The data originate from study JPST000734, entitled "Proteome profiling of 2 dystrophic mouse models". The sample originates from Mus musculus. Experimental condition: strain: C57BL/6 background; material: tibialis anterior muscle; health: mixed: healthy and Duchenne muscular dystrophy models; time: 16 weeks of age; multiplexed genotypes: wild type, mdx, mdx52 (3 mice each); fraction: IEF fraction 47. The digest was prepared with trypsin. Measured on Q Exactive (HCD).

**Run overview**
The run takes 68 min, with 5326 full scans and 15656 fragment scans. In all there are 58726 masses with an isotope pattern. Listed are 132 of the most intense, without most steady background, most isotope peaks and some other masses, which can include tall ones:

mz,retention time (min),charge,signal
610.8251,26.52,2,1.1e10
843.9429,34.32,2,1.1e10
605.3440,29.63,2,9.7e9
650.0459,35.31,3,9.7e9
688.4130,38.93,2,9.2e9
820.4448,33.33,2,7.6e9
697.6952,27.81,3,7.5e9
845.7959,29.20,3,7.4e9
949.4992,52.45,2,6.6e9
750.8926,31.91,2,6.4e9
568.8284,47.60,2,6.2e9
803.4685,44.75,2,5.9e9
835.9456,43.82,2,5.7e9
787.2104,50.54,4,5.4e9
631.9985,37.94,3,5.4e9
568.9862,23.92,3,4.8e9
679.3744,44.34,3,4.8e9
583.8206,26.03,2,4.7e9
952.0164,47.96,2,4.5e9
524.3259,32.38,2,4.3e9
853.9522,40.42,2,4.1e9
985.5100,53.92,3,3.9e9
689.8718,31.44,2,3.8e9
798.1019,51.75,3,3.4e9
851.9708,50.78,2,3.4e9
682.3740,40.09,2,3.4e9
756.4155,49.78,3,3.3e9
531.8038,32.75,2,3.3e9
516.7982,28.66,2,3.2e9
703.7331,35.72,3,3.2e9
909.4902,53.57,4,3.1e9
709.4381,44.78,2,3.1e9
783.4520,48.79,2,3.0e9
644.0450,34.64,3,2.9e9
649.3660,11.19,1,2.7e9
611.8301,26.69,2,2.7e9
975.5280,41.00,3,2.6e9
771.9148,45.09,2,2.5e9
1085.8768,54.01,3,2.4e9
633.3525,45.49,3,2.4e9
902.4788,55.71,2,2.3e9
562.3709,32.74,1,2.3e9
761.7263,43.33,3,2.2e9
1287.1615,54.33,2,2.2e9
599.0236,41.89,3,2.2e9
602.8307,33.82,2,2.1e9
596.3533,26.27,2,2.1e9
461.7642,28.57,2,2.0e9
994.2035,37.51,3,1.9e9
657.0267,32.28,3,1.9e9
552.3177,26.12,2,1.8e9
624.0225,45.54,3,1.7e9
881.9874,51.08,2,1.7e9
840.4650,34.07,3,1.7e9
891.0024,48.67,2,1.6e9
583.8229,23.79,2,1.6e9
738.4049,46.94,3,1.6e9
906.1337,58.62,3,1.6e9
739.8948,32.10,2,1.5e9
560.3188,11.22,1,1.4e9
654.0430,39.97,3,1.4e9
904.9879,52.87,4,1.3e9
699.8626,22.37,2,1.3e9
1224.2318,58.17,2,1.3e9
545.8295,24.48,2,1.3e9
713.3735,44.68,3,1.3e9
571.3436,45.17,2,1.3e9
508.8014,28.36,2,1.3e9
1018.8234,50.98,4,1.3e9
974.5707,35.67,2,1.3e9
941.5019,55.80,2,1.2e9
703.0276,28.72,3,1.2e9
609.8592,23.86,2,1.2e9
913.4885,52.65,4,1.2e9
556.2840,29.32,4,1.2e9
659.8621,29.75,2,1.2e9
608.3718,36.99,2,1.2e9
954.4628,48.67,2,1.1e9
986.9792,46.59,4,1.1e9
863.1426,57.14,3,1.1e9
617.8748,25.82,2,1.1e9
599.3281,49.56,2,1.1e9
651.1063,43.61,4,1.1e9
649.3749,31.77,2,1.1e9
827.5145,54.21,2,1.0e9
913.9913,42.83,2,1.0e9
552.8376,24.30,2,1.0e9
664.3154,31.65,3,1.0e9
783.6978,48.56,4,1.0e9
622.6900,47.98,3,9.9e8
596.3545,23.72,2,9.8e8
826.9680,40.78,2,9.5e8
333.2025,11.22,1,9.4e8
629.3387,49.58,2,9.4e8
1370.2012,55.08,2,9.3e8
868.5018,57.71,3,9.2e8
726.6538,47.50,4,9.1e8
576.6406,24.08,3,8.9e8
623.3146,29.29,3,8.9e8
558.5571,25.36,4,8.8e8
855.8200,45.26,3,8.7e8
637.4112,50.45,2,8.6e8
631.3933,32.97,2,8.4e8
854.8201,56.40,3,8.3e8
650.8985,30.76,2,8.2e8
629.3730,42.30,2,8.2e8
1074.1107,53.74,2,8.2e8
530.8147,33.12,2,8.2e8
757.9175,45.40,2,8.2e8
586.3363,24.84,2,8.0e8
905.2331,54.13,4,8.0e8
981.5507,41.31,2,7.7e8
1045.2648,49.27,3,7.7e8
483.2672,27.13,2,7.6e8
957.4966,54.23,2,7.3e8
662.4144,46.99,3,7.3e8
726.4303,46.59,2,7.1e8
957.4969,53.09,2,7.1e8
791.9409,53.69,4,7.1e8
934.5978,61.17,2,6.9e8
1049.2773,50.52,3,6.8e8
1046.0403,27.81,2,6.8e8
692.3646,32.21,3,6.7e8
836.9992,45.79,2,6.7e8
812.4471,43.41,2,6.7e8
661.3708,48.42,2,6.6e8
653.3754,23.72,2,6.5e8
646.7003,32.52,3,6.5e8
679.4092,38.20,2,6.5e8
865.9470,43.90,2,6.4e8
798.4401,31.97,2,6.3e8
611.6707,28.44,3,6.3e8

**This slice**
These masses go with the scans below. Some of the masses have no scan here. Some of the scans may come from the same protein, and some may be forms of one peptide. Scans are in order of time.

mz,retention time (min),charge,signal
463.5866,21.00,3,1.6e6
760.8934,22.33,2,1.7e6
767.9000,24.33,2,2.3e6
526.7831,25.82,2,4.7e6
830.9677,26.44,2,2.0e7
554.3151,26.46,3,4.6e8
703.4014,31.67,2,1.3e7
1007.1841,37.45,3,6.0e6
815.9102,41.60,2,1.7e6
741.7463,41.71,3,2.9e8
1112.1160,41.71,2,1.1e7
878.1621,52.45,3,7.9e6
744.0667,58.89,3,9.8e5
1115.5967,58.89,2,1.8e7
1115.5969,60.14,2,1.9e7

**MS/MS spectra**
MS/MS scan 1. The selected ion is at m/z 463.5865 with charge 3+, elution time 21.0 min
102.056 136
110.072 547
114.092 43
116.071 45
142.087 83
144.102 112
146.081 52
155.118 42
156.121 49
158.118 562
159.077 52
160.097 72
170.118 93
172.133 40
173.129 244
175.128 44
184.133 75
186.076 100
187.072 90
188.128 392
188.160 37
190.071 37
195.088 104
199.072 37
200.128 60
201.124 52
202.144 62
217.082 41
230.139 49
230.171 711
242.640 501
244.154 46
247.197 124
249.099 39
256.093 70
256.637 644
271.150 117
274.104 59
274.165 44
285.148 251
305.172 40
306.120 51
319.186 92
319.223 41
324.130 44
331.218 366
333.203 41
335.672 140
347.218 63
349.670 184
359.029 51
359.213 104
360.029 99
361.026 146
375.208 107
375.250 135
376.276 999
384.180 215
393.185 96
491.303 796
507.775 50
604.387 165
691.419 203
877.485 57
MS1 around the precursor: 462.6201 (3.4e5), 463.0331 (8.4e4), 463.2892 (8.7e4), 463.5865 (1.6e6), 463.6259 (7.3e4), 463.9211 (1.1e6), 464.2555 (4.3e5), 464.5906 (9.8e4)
Best hit: [+229.1629]-EH[+15.9949]GESLDK[+229.1629] - 65%
Peaks accounted for:
102.056 136 Imm-E
110.072 547 Imm-H
114.092 43 unknown
116.071 45 unknown
142.087 83 unknown
144.102 112 unknown
146.081 52 unknown
155.118 42 unknown
156.121 49 unknown
158.118 562 unknown
159.077 52 internal-GE-CO
160.097 72 unknown
170.118 93 unknown
172.133 40 unknown
173.129 244 internal-SL-CO
175.128 44 unknown
184.133 75 unknown
186.076 100 unknown
187.072 90 internal-GE
188.128 392 unknown
188.160 37 unknown
190.071 37 unknown
195.088 104 unknown
199.072 37 internal-ES-H2O
200.128 60 unknown
201.124 52 internal-SL
202.144 62 unknown
217.082 41 internal-ES
230.139 49 unknown
230.171 711 tag ion
242.640 501 unknown
244.154 46 unknown
247.197 124 unknown
249.099 39 unknown
256.093 70 internal-GES-H2O
256.637 644 b2 2+
271.150 117 unknown
274.104 59 internal-GES
274.165 44 unknown
285.148 251 b3 2+
305.172 40 unknown
306.120 51 unknown
319.186 92 unknown
319.223 41 unknown
324.130 44 unknown
331.218 366 a1
333.203 41 unknown
335.672 140 unknown
347.218 63 unknown
349.670 184 b4 2+
359.029 51 unknown
359.213 104 b1
360.029 99 unknown
361.026 146 unknown
375.208 107 unknown
375.250 135 unknown
376.276 999 y1
384.180 215 b5-H2O 2+
393.185 96 b5 2+
491.303 796 y2
507.775 50 unknown
604.387 165 y3
691.419 203 y4
877.485 57 y6

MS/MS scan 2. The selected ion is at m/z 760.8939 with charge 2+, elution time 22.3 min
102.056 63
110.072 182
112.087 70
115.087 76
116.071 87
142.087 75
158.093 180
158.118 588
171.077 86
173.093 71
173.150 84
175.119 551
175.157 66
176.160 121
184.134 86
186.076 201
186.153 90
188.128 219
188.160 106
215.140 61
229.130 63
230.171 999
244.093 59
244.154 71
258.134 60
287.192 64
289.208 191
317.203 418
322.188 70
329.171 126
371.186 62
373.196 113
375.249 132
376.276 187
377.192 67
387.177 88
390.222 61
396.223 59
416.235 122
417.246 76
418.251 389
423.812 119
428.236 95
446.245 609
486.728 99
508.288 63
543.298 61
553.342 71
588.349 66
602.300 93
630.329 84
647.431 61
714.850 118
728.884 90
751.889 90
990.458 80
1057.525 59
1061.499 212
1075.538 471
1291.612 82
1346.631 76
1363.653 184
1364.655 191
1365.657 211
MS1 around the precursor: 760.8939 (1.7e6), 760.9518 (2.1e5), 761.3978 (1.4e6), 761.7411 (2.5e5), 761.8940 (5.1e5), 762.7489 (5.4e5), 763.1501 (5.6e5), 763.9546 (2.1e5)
Best hit: [+229.1629]-SEPSESSGAITAR - 99%
Peaks accounted for:
102.056 63 Imm-E
110.072 182 unknown
112.087 70 Imm-R-NH3
115.087 76 unknown
116.071 87 unknown
142.087 75 unknown
158.093 180 y1-NH3
158.118 588 unknown
171.077 86 unknown
173.093 71 unknown
173.150 84 unknown
175.119 551 y1
175.157 66 unknown
176.160 121 unknown
184.134 86 unknown
186.076 201 unknown
186.153 90 unknown
188.128 219 unknown
188.160 106 unknown
215.140 61 unknown
229.130 63 y2-NH3
230.171 999 tag ion
244.093 59 unknown
244.154 71 unknown
258.134 60 unknown
287.192 64 unknown
289.208 191 a1
317.203 418 b1
322.188 70 unknown
329.171 126 unknown
371.186 62 unknown
373.196 113 y8-NH3 2+
375.249 132 unknown
376.276 187 unknown
377.192 67 unknown
387.177 88 unknown
390.222 61 unknown
396.223 59 unknown
416.235 122 unknown
417.246 76 unknown
418.251 389 a2
423.812 119 unknown
428.236 95 b2-H2O
446.245 609 b2
486.728 99 unknown
508.288 63 unknown
543.298 61 b3
553.342 71 unknown
588.349 66 y6
602.300 93 unknown
630.329 84 b4
647.431 61 unknown
714.850 118 unknown
728.884 90 unknown
751.889 90 precursor-H2O 2+
990.458 80 b8
1057.525 59 y11-H2O
1061.499 212 b9
1075.538 471 y11
1291.612 82 unknown
1346.631 76 unknown
1363.653 184 unknown
1364.655 191 unknown
1365.657 211 unknown

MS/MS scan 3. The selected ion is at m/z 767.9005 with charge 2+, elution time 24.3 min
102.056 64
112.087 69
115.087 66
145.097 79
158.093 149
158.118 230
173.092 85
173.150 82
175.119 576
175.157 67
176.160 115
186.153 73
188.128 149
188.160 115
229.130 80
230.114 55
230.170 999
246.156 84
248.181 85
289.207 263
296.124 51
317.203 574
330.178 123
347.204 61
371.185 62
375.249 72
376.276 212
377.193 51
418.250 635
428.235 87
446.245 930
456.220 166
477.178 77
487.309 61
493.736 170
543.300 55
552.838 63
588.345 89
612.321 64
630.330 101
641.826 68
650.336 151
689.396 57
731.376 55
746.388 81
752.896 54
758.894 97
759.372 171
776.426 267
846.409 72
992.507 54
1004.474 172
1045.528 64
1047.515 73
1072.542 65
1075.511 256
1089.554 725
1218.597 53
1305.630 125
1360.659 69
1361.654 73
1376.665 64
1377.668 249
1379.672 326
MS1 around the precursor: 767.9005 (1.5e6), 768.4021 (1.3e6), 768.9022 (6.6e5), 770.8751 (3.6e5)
Best hit: [+229.1629]-SEPSESTGAITAR - 99%
Peaks accounted for:
102.056 64 Imm-E
112.087 69 Imm-R-NH3
115.087 66 unknown
145.097 79 internal-TA-CO
158.093 149 y1-NH3
158.118 230 unknown
173.092 85 internal-TA
173.150 82 unknown
175.119 576 y1
175.157 67 unknown
176.160 115 unknown
186.153 73 unknown
188.128 149 unknown
188.160 115 unknown
229.130 80 y2-NH3
230.114 55 internal-TGA
230.170 999 tag ion
246.156 84 y2
248.181 85 unknown
289.207 263 a1
296.124 51 unknown
317.203 574 b1
330.178 123 y3-NH3
347.204 61 y3
371.185 62 unknown
375.249 72 unknown
376.276 212 unknown
377.193 51 unknown
418.250 635 a2
428.235 87 b2-H2O
446.245 930 b2
456.220 166 unknown
477.178 77 unknown
487.309 61 unknown
493.736 170 unknown
543.300 55 b3
552.838 63 unknown
588.345 89 y6
612.321 64 b4-H2O
630.330 101 b4
641.826 68 unknown
650.336 151 unknown
689.396 57 y7
731.376 55 a5
746.388 81 unknown
752.896 54 unknown
758.894 97 precursor-H2O 2+
759.372 171 b5
776.426 267 y8
846.409 72 b6
992.507 54 y10
1004.474 172 b8
1045.528 64 unknown
1047.515 73 a9
1072.542 65 unknown
1075.511 256 b9
1089.554 725 y11
1218.597 53 y12
1305.630 125 unknown
1360.659 69 unknown
1361.654 73 unknown
1376.665 64 unknown
1377.668 249 unknown
1379.672 326 unknown

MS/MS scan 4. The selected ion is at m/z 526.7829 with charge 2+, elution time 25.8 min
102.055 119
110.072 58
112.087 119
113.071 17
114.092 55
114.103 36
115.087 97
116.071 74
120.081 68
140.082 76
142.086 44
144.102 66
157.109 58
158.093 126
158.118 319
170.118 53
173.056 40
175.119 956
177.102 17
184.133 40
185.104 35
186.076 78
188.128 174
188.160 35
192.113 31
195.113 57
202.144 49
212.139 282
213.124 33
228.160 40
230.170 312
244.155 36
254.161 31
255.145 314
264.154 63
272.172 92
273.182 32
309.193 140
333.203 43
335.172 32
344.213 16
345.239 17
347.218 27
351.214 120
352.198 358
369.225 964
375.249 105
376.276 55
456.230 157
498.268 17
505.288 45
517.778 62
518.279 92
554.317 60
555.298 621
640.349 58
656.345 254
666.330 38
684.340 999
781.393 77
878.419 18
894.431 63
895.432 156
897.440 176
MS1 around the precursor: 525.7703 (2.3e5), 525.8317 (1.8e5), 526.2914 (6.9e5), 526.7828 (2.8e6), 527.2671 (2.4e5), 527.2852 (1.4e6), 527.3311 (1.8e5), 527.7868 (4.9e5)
Best hit: [+229.1629]-D[-18.0106]EVEPPR - 80% or [+229.1629]-DE[-18.0106]VEPPR - 10%
Localization is not certain.
Peaks accounted for (first sequence):
102.055 119 Imm-E
110.072 58 unknown
112.087 119 Imm-R-NH3
113.071 17 unknown
114.092 55 unknown
114.103 36 unknown
115.087 97 unknown
116.071 74 unknown
120.081 68 unknown
140.082 76 unknown
142.086 44 unknown
144.102 66 unknown
157.109 58 y1-H2O
158.093 126 y1-NH3
158.118 319 unknown
170.118 53 unknown
173.056 40 unknown
175.119 956 y1
177.102 17 unknown
184.133 40 unknown
185.104 35 unknown
186.076 78 unknown
188.128 174 unknown
188.160 35 unknown
192.113 31 unknown
195.113 57 internal-PP
202.144 49 unknown
212.139 282 unknown
213.124 33 unknown
228.160 40 unknown
230.170 312 tag ion
244.155 36 unknown
254.161 31 y2-H2O
255.145 314 y2-NH3
264.154 63 unknown
272.172 92 y2
273.182 32 unknown
309.193 140 unknown
333.203 43 unknown
335.172 32 unknown
344.213 16 unknown
345.239 17 unknown
347.218 27 unknown
351.214 120 y3-H2O
352.198 358 y3-NH3
369.225 964 y3
375.249 105 unknown
376.276 55 unknown
456.230 157 b2
498.268 17 y4
505.288 45 unknown
517.778 62 precursor-H2O 2+
518.279 92 unknown
554.317 60 unknown
555.298 621 b3
640.349 58 unknown
656.345 254 a4
666.330 38 b4-H2O
684.340 999 b4
781.393 77 b5
878.419 18 unknown
894.431 63 unknown
895.432 156 unknown
897.440 176 unknown

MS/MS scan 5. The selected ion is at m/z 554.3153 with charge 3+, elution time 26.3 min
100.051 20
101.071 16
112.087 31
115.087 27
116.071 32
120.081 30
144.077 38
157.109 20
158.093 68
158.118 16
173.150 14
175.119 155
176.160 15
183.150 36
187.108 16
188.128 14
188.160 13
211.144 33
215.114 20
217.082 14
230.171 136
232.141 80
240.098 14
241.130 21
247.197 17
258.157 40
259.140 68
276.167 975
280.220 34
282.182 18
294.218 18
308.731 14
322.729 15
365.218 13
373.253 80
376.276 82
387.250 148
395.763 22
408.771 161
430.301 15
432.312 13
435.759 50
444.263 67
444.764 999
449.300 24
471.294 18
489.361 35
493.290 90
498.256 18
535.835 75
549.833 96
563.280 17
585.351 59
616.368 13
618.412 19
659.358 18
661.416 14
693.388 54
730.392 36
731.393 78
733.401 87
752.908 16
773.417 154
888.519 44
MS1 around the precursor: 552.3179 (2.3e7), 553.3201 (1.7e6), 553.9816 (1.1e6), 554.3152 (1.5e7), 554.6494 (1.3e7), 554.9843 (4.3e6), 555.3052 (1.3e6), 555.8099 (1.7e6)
Best hit: [+229.1629]-K[+229.1629]GEDPLATDTR - 99%
Peaks accounted for:
100.051 20 unknown
101.071 16 unknown
112.087 31 Imm-R-NH3
115.087 27 unknown
116.071 32 unknown
120.081 30 unknown
144.077 38 unknown
157.109 20 y1-H2O
158.093 68 y1-NH3
158.118 16 unknown
173.150 14 unknown
175.119 155 y1
176.160 15 unknown
183.150 36 internal-PL-CO
187.108 16 unknown
188.128 14 unknown
188.160 13 unknown
211.144 33 internal-PL
215.114 20 unknown
217.082 14 internal-TD
230.171 136 tag ion
232.141 80 unknown
240.098 14 unknown
241.130 21 unknown
247.197 17 unknown
258.157 40 y2-H2O
259.140 68 y2-NH3
276.167 975 y2
280.220 34 unknown
282.182 18 internal-PLA
294.218 18 b1 2+
308.731 14 unknown
322.729 15 b2 2+
365.218 13 unknown
373.253 80 unknown
376.276 82 unknown
387.250 148 b3 2+
395.763 22 unknown
408.771 161 unknown
430.301 15 unknown
432.312 13 unknown
435.759 50 b4-H2O 2+
444.263 67 unknown
444.764 999 b4 2+
449.300 24 unknown
471.294 18 unknown
489.361 35 unknown
493.290 90 b5 2+
498.256 18 internal-PLATD
535.835 75 unknown
549.833 96 b6 2+
563.280 17 y5
585.351 59 b7 2+
616.368 13 unknown
618.412 19 unknown
659.358 18 unknown
661.416 14 unknown
693.388 54 b9 2+
730.392 36 unknown
731.393 78 unknown
733.401 87 unknown
752.908 16 unknown
773.417 154 y7
888.519 44 b4

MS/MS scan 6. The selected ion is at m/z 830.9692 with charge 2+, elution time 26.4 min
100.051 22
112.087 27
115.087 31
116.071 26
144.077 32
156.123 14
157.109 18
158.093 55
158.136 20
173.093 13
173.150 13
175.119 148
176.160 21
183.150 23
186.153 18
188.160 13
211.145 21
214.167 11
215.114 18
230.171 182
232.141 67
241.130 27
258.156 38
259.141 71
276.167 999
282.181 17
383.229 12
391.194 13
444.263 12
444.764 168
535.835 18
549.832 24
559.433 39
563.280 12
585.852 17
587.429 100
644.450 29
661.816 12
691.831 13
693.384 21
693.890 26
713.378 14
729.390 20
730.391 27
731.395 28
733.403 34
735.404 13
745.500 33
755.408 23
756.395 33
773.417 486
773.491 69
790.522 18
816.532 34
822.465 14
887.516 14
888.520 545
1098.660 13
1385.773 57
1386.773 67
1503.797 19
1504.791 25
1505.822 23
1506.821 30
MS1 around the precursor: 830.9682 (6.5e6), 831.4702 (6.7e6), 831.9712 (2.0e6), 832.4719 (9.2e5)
The same neutral mass as scan 5, at another charge and at about the same time. Recurring here: scan 5's b4, b6 2+, b9 2+, y1, y2, y5 and y7.
Best hit: [+229.1629]-K[+229.1629]GEDPLATDTR - 99%
Peaks accounted for:
100.051 22 unknown
112.087 27 Imm-R-NH3
115.087 31 unknown
116.071 26 unknown
144.077 32 unknown
156.123 14 unknown
157.109 18 y1-H2O
158.093 55 y1-NH3
158.136 20 unknown
173.093 13 internal-AT
173.150 13 unknown
175.119 148 y1
176.160 21 unknown
183.150 23 internal-PL-CO
186.153 18 unknown
188.160 13 unknown
211.145 21 internal-PL
214.167 11 unknown
215.114 18 unknown
230.171 182 tag ion
232.141 67 unknown
241.130 27 unknown
258.156 38 y2-H2O
259.141 71 y2-NH3
276.167 999 y2
282.181 17 internal-PLA
383.229 12 internal-PLAT
391.194 13 y3
444.263 12 unknown
444.764 168 unknown
535.835 18 unknown
549.832 24 b6 2+
559.433 39 a1
563.280 12 y5
585.852 17 unknown
587.429 100 b1
644.450 29 b2
661.816 12 unknown
691.831 13 unknown
693.384 21 b9 2+
693.890 26 b9 2+ M+1
713.378 14 unknown
729.390 20 unknown
730.391 27 unknown
731.395 28 unknown
733.403 34 unknown
735.404 13 b10-NH3 2+
745.500 33 a3
755.408 23 y7-H2O
756.395 33 y7-NH3
773.417 486 y7
773.491 69 b3
790.522 18 unknown
816.532 34 unknown
822.465 14 unknown
887.516 14 unknown
888.520 545 b4
1098.660 13 b6
1385.773 57 b9
1386.773 67 b9 M+1
1503.797 19 unknown
1504.791 25 unknown
1505.822 23 unknown
1506.821 30 unknown

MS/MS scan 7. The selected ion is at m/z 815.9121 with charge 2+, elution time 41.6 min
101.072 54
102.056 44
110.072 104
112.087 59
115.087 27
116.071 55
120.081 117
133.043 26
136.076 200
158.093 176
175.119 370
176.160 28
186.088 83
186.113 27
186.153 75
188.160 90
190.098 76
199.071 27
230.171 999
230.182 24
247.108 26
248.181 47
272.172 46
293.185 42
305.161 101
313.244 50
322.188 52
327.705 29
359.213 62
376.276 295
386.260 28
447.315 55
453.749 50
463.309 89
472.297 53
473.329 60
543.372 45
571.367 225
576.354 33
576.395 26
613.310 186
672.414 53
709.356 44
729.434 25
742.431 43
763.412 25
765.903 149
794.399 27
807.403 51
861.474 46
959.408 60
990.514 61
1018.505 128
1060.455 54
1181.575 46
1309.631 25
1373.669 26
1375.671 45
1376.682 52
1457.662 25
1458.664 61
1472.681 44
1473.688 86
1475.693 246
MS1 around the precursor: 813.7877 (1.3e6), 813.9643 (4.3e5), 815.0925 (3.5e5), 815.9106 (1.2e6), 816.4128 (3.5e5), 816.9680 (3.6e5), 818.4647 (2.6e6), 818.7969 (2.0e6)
Best hit: [+229.1629]-LK[+100.0160]TGC[+57.0215]EYQFR - 90%
Peaks accounted for:
101.072 54 Imm-Q
102.056 44 Imm-E
110.072 104 unknown
112.087 59 Imm-R-NH3
115.087 27 unknown
116.071 55 unknown
120.081 117 Imm-F
133.043 26 Imm-C(cam)
136.076 200 Imm-Y
158.093 176 y1-NH3
175.119 370 y1
176.160 28 unknown
186.088 83 unknown
186.113 27 unknown
186.153 75 unknown
188.160 90 unknown
190.098 76 unknown
199.071 27 unknown
230.171 999 tag ion
230.182 24 unknown
247.108 26 unknown
248.181 47 unknown
272.172 46 unknown
293.185 42 unknown
305.161 101 y2-NH3
313.244 50 unknown
322.188 52 y2
327.705 29 unknown
359.213 62 unknown
376.276 295 unknown
386.260 28 unknown
447.315 55 unknown
453.749 50 unknown
463.309 89 unknown
472.297 53 unknown
473.329 60 unknown
543.372 45 a2
571.367 225 b2
576.354 33 unknown
576.395 26 unknown
613.310 186 y4
672.414 53 b3
709.356 44 unknown
729.434 25 b4
742.431 43 unknown
763.412 25 unknown
765.903 149 unknown
794.399 27 unknown
807.403 51 precursor-NH3 2+
861.474 46 unknown
959.408 60 y7
990.514 61 a6
1018.505 128 b6
1060.455 54 y8
1181.575 46 b7
1309.631 25 b8
1373.669 26 unknown
1375.671 45 unknown
1376.682 52 unknown
1457.662 25 unknown
1458.664 61 unknown
1472.681 44 unknown
1473.688 86 unknown
1475.693 246 unknown

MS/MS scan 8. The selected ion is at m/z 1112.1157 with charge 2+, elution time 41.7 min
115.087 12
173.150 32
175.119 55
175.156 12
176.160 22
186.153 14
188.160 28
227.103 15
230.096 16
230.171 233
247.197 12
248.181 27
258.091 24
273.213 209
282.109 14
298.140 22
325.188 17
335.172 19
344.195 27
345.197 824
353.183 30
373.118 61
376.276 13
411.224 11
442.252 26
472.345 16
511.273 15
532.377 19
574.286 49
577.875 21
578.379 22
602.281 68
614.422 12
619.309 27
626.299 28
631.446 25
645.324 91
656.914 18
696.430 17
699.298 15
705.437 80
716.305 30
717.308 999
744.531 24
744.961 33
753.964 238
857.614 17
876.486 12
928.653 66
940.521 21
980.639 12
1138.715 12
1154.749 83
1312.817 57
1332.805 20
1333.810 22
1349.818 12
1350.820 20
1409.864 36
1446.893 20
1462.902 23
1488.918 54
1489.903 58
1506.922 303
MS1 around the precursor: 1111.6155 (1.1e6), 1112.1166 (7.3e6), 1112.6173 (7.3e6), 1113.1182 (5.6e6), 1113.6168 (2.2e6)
Best hit: [+229.1629]-DPC[+57.0215]DPPGTPEAIIVK[+229.1629]R - 99%
Peaks accounted for:
115.087 12 unknown
173.150 32 unknown
175.119 55 y1
175.156 12 unknown
176.160 22 unknown
186.153 14 unknown
188.160 28 unknown
227.103 15 internal-PE
230.096 16 internal-PC[+57.0215]-CO
230.171 233 tag ion
247.197 12 unknown
248.181 27 unknown
258.091 24 internal-PC[+57.0215]
273.213 209 unknown
282.109 14 unknown
298.140 22 internal-PEA
325.188 17 unknown
335.172 19 unknown
344.195 27 unknown
345.197 824 b1
353.183 30 internal-PPGT
373.118 61 internal-PC[+57.0215]D
376.276 13 unknown
411.224 11 internal-PEAI
442.252 26 b2
472.345 16 unknown
511.273 15 unknown
532.377 19 y2
574.286 49 a3
577.875 21 y8 2+
578.379 22 y8 2+ M+1
602.281 68 b3
614.422 12 y3-NH3
619.309 27 unknown
626.299 28 unknown
631.446 25 y3
645.324 91 unknown
656.914 18 y10 2+
696.430 17 y11-H2O 2+
699.298 15 b4-H2O
705.437 80 y11 2+
716.305 30 unknown
717.308 999 b4
744.531 24 y4
744.961 33 y12-H2O 2+
753.964 238 y12 2+
857.614 17 y5
876.486 12 unknown
928.653 66 y6
940.521 21 unknown
980.639 12 unknown
1138.715 12 unknown
1154.749 83 y8
1312.817 57 y10
1332.805 20 unknown
1333.810 22 unknown
1349.818 12 unknown
1350.820 20 unknown
1409.864 36 y11
1446.893 20 unknown
1462.902 23 unknown
1488.918 54 y12-H2O
1489.903 58 y12-NH3
1506.922 303 y12

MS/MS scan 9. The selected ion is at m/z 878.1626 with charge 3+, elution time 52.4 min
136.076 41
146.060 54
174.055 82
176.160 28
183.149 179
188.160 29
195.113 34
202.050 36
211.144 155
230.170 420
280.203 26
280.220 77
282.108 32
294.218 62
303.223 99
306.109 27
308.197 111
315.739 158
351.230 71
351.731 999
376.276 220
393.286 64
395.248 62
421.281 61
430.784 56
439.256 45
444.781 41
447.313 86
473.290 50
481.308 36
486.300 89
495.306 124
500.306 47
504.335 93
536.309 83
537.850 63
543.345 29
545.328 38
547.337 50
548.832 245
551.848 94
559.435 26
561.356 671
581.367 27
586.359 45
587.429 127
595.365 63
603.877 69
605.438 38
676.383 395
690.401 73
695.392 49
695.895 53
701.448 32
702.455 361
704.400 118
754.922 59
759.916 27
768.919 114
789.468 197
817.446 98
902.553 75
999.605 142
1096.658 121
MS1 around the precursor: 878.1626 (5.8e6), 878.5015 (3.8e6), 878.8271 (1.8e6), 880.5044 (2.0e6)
Best hit: [+229.1629]-K[+229.1629]DSVTLSW[+31.9898]EPPLIDGGAK[+229.1629] - 90%
Peaks accounted for:
136.076 41 unknown
146.060 54 unknown
174.055 82 unknown
176.160 28 unknown
183.149 179 internal-PL-CO
188.160 29 unknown
195.113 34 internal-PP
202.050 36 unknown
211.144 155 internal-PL
230.170 420 tag ion
280.203 26 unknown
280.220 77 unknown
282.108 32 unknown
294.218 62 b1 2+
303.223 99 unknown
306.109 27 internal-SW[+31.9898]
308.197 111 internal-PPL
315.739 158 unknown
351.230 71 unknown
351.731 999 b2 2+
376.276 220 y1
393.286 64 unknown
395.248 62 b3 2+
421.281 61 internal-PPLI
430.784 56 unknown
439.256 45 internal-PLID
444.781 41 b4 2+
447.313 86 y2
473.290 50 unknown
481.308 36 unknown
486.300 89 b5-H2O 2+
495.306 124 b5 2+
500.306 47 y8 2+
504.335 93 y3
536.309 83 internal-PPLID
537.850 63 unknown
543.345 29 y4-H2O
545.328 38 unknown
547.337 50 unknown
548.832 245 y9 2+
551.848 94 b6 2+
559.435 26 a1
561.356 671 y4
581.367 27 unknown
586.359 45 b7-H2O 2+
587.429 127 b1
595.365 63 b7 2+
603.877 69 unknown
605.438 38 unknown
676.383 395 y5
690.401 73 unknown
695.392 49 b8-H2O 2+
695.895 53 b8-H2O 2+ M+1
701.448 32 unknown
702.455 361 b2
704.400 118 b8 2+
754.922 59 unknown
759.916 27 b9-H2O 2+
768.919 114 b9 2+
789.468 197 y6
817.446 98 b10 2+
902.553 75 y7
999.605 142 y8
1096.658 121 y9

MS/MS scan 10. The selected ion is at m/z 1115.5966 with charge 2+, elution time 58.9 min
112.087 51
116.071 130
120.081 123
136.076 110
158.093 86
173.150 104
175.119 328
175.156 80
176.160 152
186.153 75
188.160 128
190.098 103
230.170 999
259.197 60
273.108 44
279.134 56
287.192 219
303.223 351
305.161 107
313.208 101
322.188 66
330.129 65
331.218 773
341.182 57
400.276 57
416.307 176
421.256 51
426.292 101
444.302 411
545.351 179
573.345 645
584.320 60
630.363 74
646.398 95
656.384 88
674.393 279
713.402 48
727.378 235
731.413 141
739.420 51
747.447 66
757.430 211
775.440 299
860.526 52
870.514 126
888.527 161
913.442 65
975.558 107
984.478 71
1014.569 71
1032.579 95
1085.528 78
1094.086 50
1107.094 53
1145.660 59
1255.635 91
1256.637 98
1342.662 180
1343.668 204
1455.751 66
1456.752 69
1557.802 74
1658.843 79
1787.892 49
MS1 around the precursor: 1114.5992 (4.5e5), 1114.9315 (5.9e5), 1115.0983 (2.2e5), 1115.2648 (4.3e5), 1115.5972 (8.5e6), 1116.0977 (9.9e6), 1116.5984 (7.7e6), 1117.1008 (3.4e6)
Best hit: [+229.1629]-TLETTISGLTAGEE[+14.0157]YVFR - 85%
Peaks accounted for:
112.087 51 Imm-R-NH3
116.071 130 unknown
120.081 123 Imm-F
136.076 110 Imm-Y
158.093 86 y1-NH3
173.150 104 unknown
175.119 328 y1
175.156 80 unknown
176.160 152 unknown
186.153 75 unknown
188.160 128 unknown
190.098 103 unknown
230.170 999 tag ion
259.197 60 unknown
273.108 44 internal-EE[+14.0157]
279.134 56 unknown
287.192 219 unknown
303.223 351 a1
305.161 107 y2-NH3
313.208 101 unknown
322.188 66 y2
330.129 65 internal-GEE[+14.0157]
331.218 773 b1
341.182 57 unknown
400.276 57 unknown
416.307 176 a2
421.256 51 y3
426.292 101 b2-H2O
444.302 411 b2
545.351 179 a3
573.345 645 b3
584.320 60 y4
630.363 74 unknown
646.398 95 a4
656.384 88 b4-H2O
674.393 279 b4
713.402 48 unknown
727.378 235 y5
731.413 141 unknown
739.420 51 unknown
747.447 66 a5
757.430 211 b5-H2O
775.440 299 b5
860.526 52 a6
870.514 126 b6-H2O
888.527 161 b6
913.442 65 y7
975.558 107 b7
984.478 71 y8
1014.569 71 b8-H2O
1032.579 95 b8
1085.528 78 y9
1094.086 50 unknown
1107.094 53 unknown
1145.660 59 b9
1255.635 91 y11
1256.637 98 y11 M+1
1342.662 180 y12
1343.668 204 y12 M+1
1455.751 66 y13
1456.752 69 y13 M+1
1557.802 74 unknown
1658.843 79 unknown
1787.892 49 unknown

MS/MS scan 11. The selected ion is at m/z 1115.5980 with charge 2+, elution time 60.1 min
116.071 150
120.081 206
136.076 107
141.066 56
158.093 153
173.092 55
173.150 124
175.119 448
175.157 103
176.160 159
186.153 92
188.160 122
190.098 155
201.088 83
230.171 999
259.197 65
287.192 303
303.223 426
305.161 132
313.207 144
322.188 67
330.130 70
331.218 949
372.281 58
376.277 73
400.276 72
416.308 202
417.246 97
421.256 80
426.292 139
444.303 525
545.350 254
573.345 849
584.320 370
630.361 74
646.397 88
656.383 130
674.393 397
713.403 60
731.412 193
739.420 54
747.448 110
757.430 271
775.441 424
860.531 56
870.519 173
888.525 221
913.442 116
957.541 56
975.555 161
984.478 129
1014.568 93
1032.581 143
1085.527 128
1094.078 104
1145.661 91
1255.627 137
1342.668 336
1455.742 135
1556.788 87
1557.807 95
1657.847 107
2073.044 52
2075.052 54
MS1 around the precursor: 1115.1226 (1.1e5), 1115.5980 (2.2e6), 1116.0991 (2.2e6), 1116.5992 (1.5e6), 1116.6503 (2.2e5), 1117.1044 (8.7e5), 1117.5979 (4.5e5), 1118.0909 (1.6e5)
Best hit: [+229.1629]-TLETTISGLTAGE[+14.0157]EYVFR - 45% or [+229.1629]-TLETTISGLTAGEE[+14.0157]YVFR - 45%
Localization is not certain.
Peaks accounted for (first sequence):
116.071 150 unknown
120.081 206 Imm-F
136.076 107 Imm-Y
141.066 56 unknown
158.093 153 y1-NH3
173.092 55 internal-TA
173.150 124 unknown
175.119 448 y1
175.157 103 unknown
176.160 159 unknown
186.153 92 unknown
188.160 122 unknown
190.098 155 unknown
201.088 83 internal-GE[+14.0157]
230.171 999 tag ion
259.197 65 unknown
287.192 303 unknown
303.223 426 a1
305.161 132 y2-NH3
313.207 144 unknown
322.188 67 y2
330.130 70 internal-GE[+14.0157]E
331.218 949 b1
372.281 58 unknown
376.277 73 unknown
400.276 72 unknown
416.308 202 a2
417.246 97 unknown
421.256 80 y3
426.292 139 b2-H2O
444.303 525 b2
545.350 254 a3
573.345 849 b3
584.320 370 y4
630.361 74 unknown
646.397 88 a4
656.383 130 b4-H2O
674.393 397 b4
713.403 60 unknown
731.412 193 unknown
739.420 54 unknown
747.448 110 a5
757.430 271 b5-H2O
775.441 424 b5
860.531 56 a6
870.519 173 b6-H2O
888.525 221 b6
913.442 116 y7
957.541 56 b7-H2O
975.555 161 b7
984.478 129 y8
1014.568 93 b8-H2O
1032.581 143 b8
1085.527 128 y9
1094.078 104 unknown
1145.661 91 b9
1255.627 137 y11
1342.668 336 y12
1455.742 135 y13
1556.788 87 y14
1557.807 95 unknown
1657.847 107 y15
2073.044 52 unknown
2075.052 54 unknown

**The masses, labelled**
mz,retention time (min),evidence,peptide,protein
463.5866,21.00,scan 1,[+229.1629]-EH[+15.9949]GESLDK[+229.1629] (uncertain),"Ttn, if the peptide is right"
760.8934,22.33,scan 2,[+229.1629]-SEPSESSGAITAR,Ttn
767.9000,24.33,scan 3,[+229.1629]-SEPSESTGAITAR,Ttn
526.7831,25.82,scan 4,[+229.1629]-D[-18.0106]EVEPPR (site uncertain),Ttn
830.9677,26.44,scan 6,[+229.1629]-K[+229.1629]GEDPLATDTR,Ttn
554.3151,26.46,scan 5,[+229.1629]-K[+229.1629]GEDPLATDTR,Ttn
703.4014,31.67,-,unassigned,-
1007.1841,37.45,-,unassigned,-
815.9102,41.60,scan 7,[+229.1629]-LK[+100.0160]TGC[+57.0215]EYQFR,Ttn
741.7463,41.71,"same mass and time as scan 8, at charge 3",[+229.1629]-DPC[+57.0215]DPPGTPEAIIVK[+229.1629]R,Ttn
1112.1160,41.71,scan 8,[+229.1629]-DPC[+57.0215]DPPGTPEAIIVK[+229.1629]R,Ttn
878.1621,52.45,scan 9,[+229.1629]-K[+229.1629]DSVTLSW[+31.9898]EPPLIDGGAK[+229.1629],Ttn
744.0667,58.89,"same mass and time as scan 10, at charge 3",[+229.1629]-TLETTISGLTAGEE[+14.0157]YVFR,Ttn
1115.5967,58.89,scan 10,[+229.1629]-TLETTISGLTAGEE[+14.0157]YVFR,Ttn
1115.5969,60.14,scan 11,[+229.1629]-TLETTISGLTAGE[+14.0157]EYVFR (site uncertain),Ttn

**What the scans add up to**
- Scans 2, 3, 4, 5, 6, 7, 8, 9, 10 and 11: 8 peptides of Titin (Ttn, A2ASS6). These scans cover residues 21807-21817, 24094-24103, 24312-24331, 25308-25323, 26476-26488, 27001-27018 and 27139-27156 of its 35213 residues. Scan 1 may belong here too.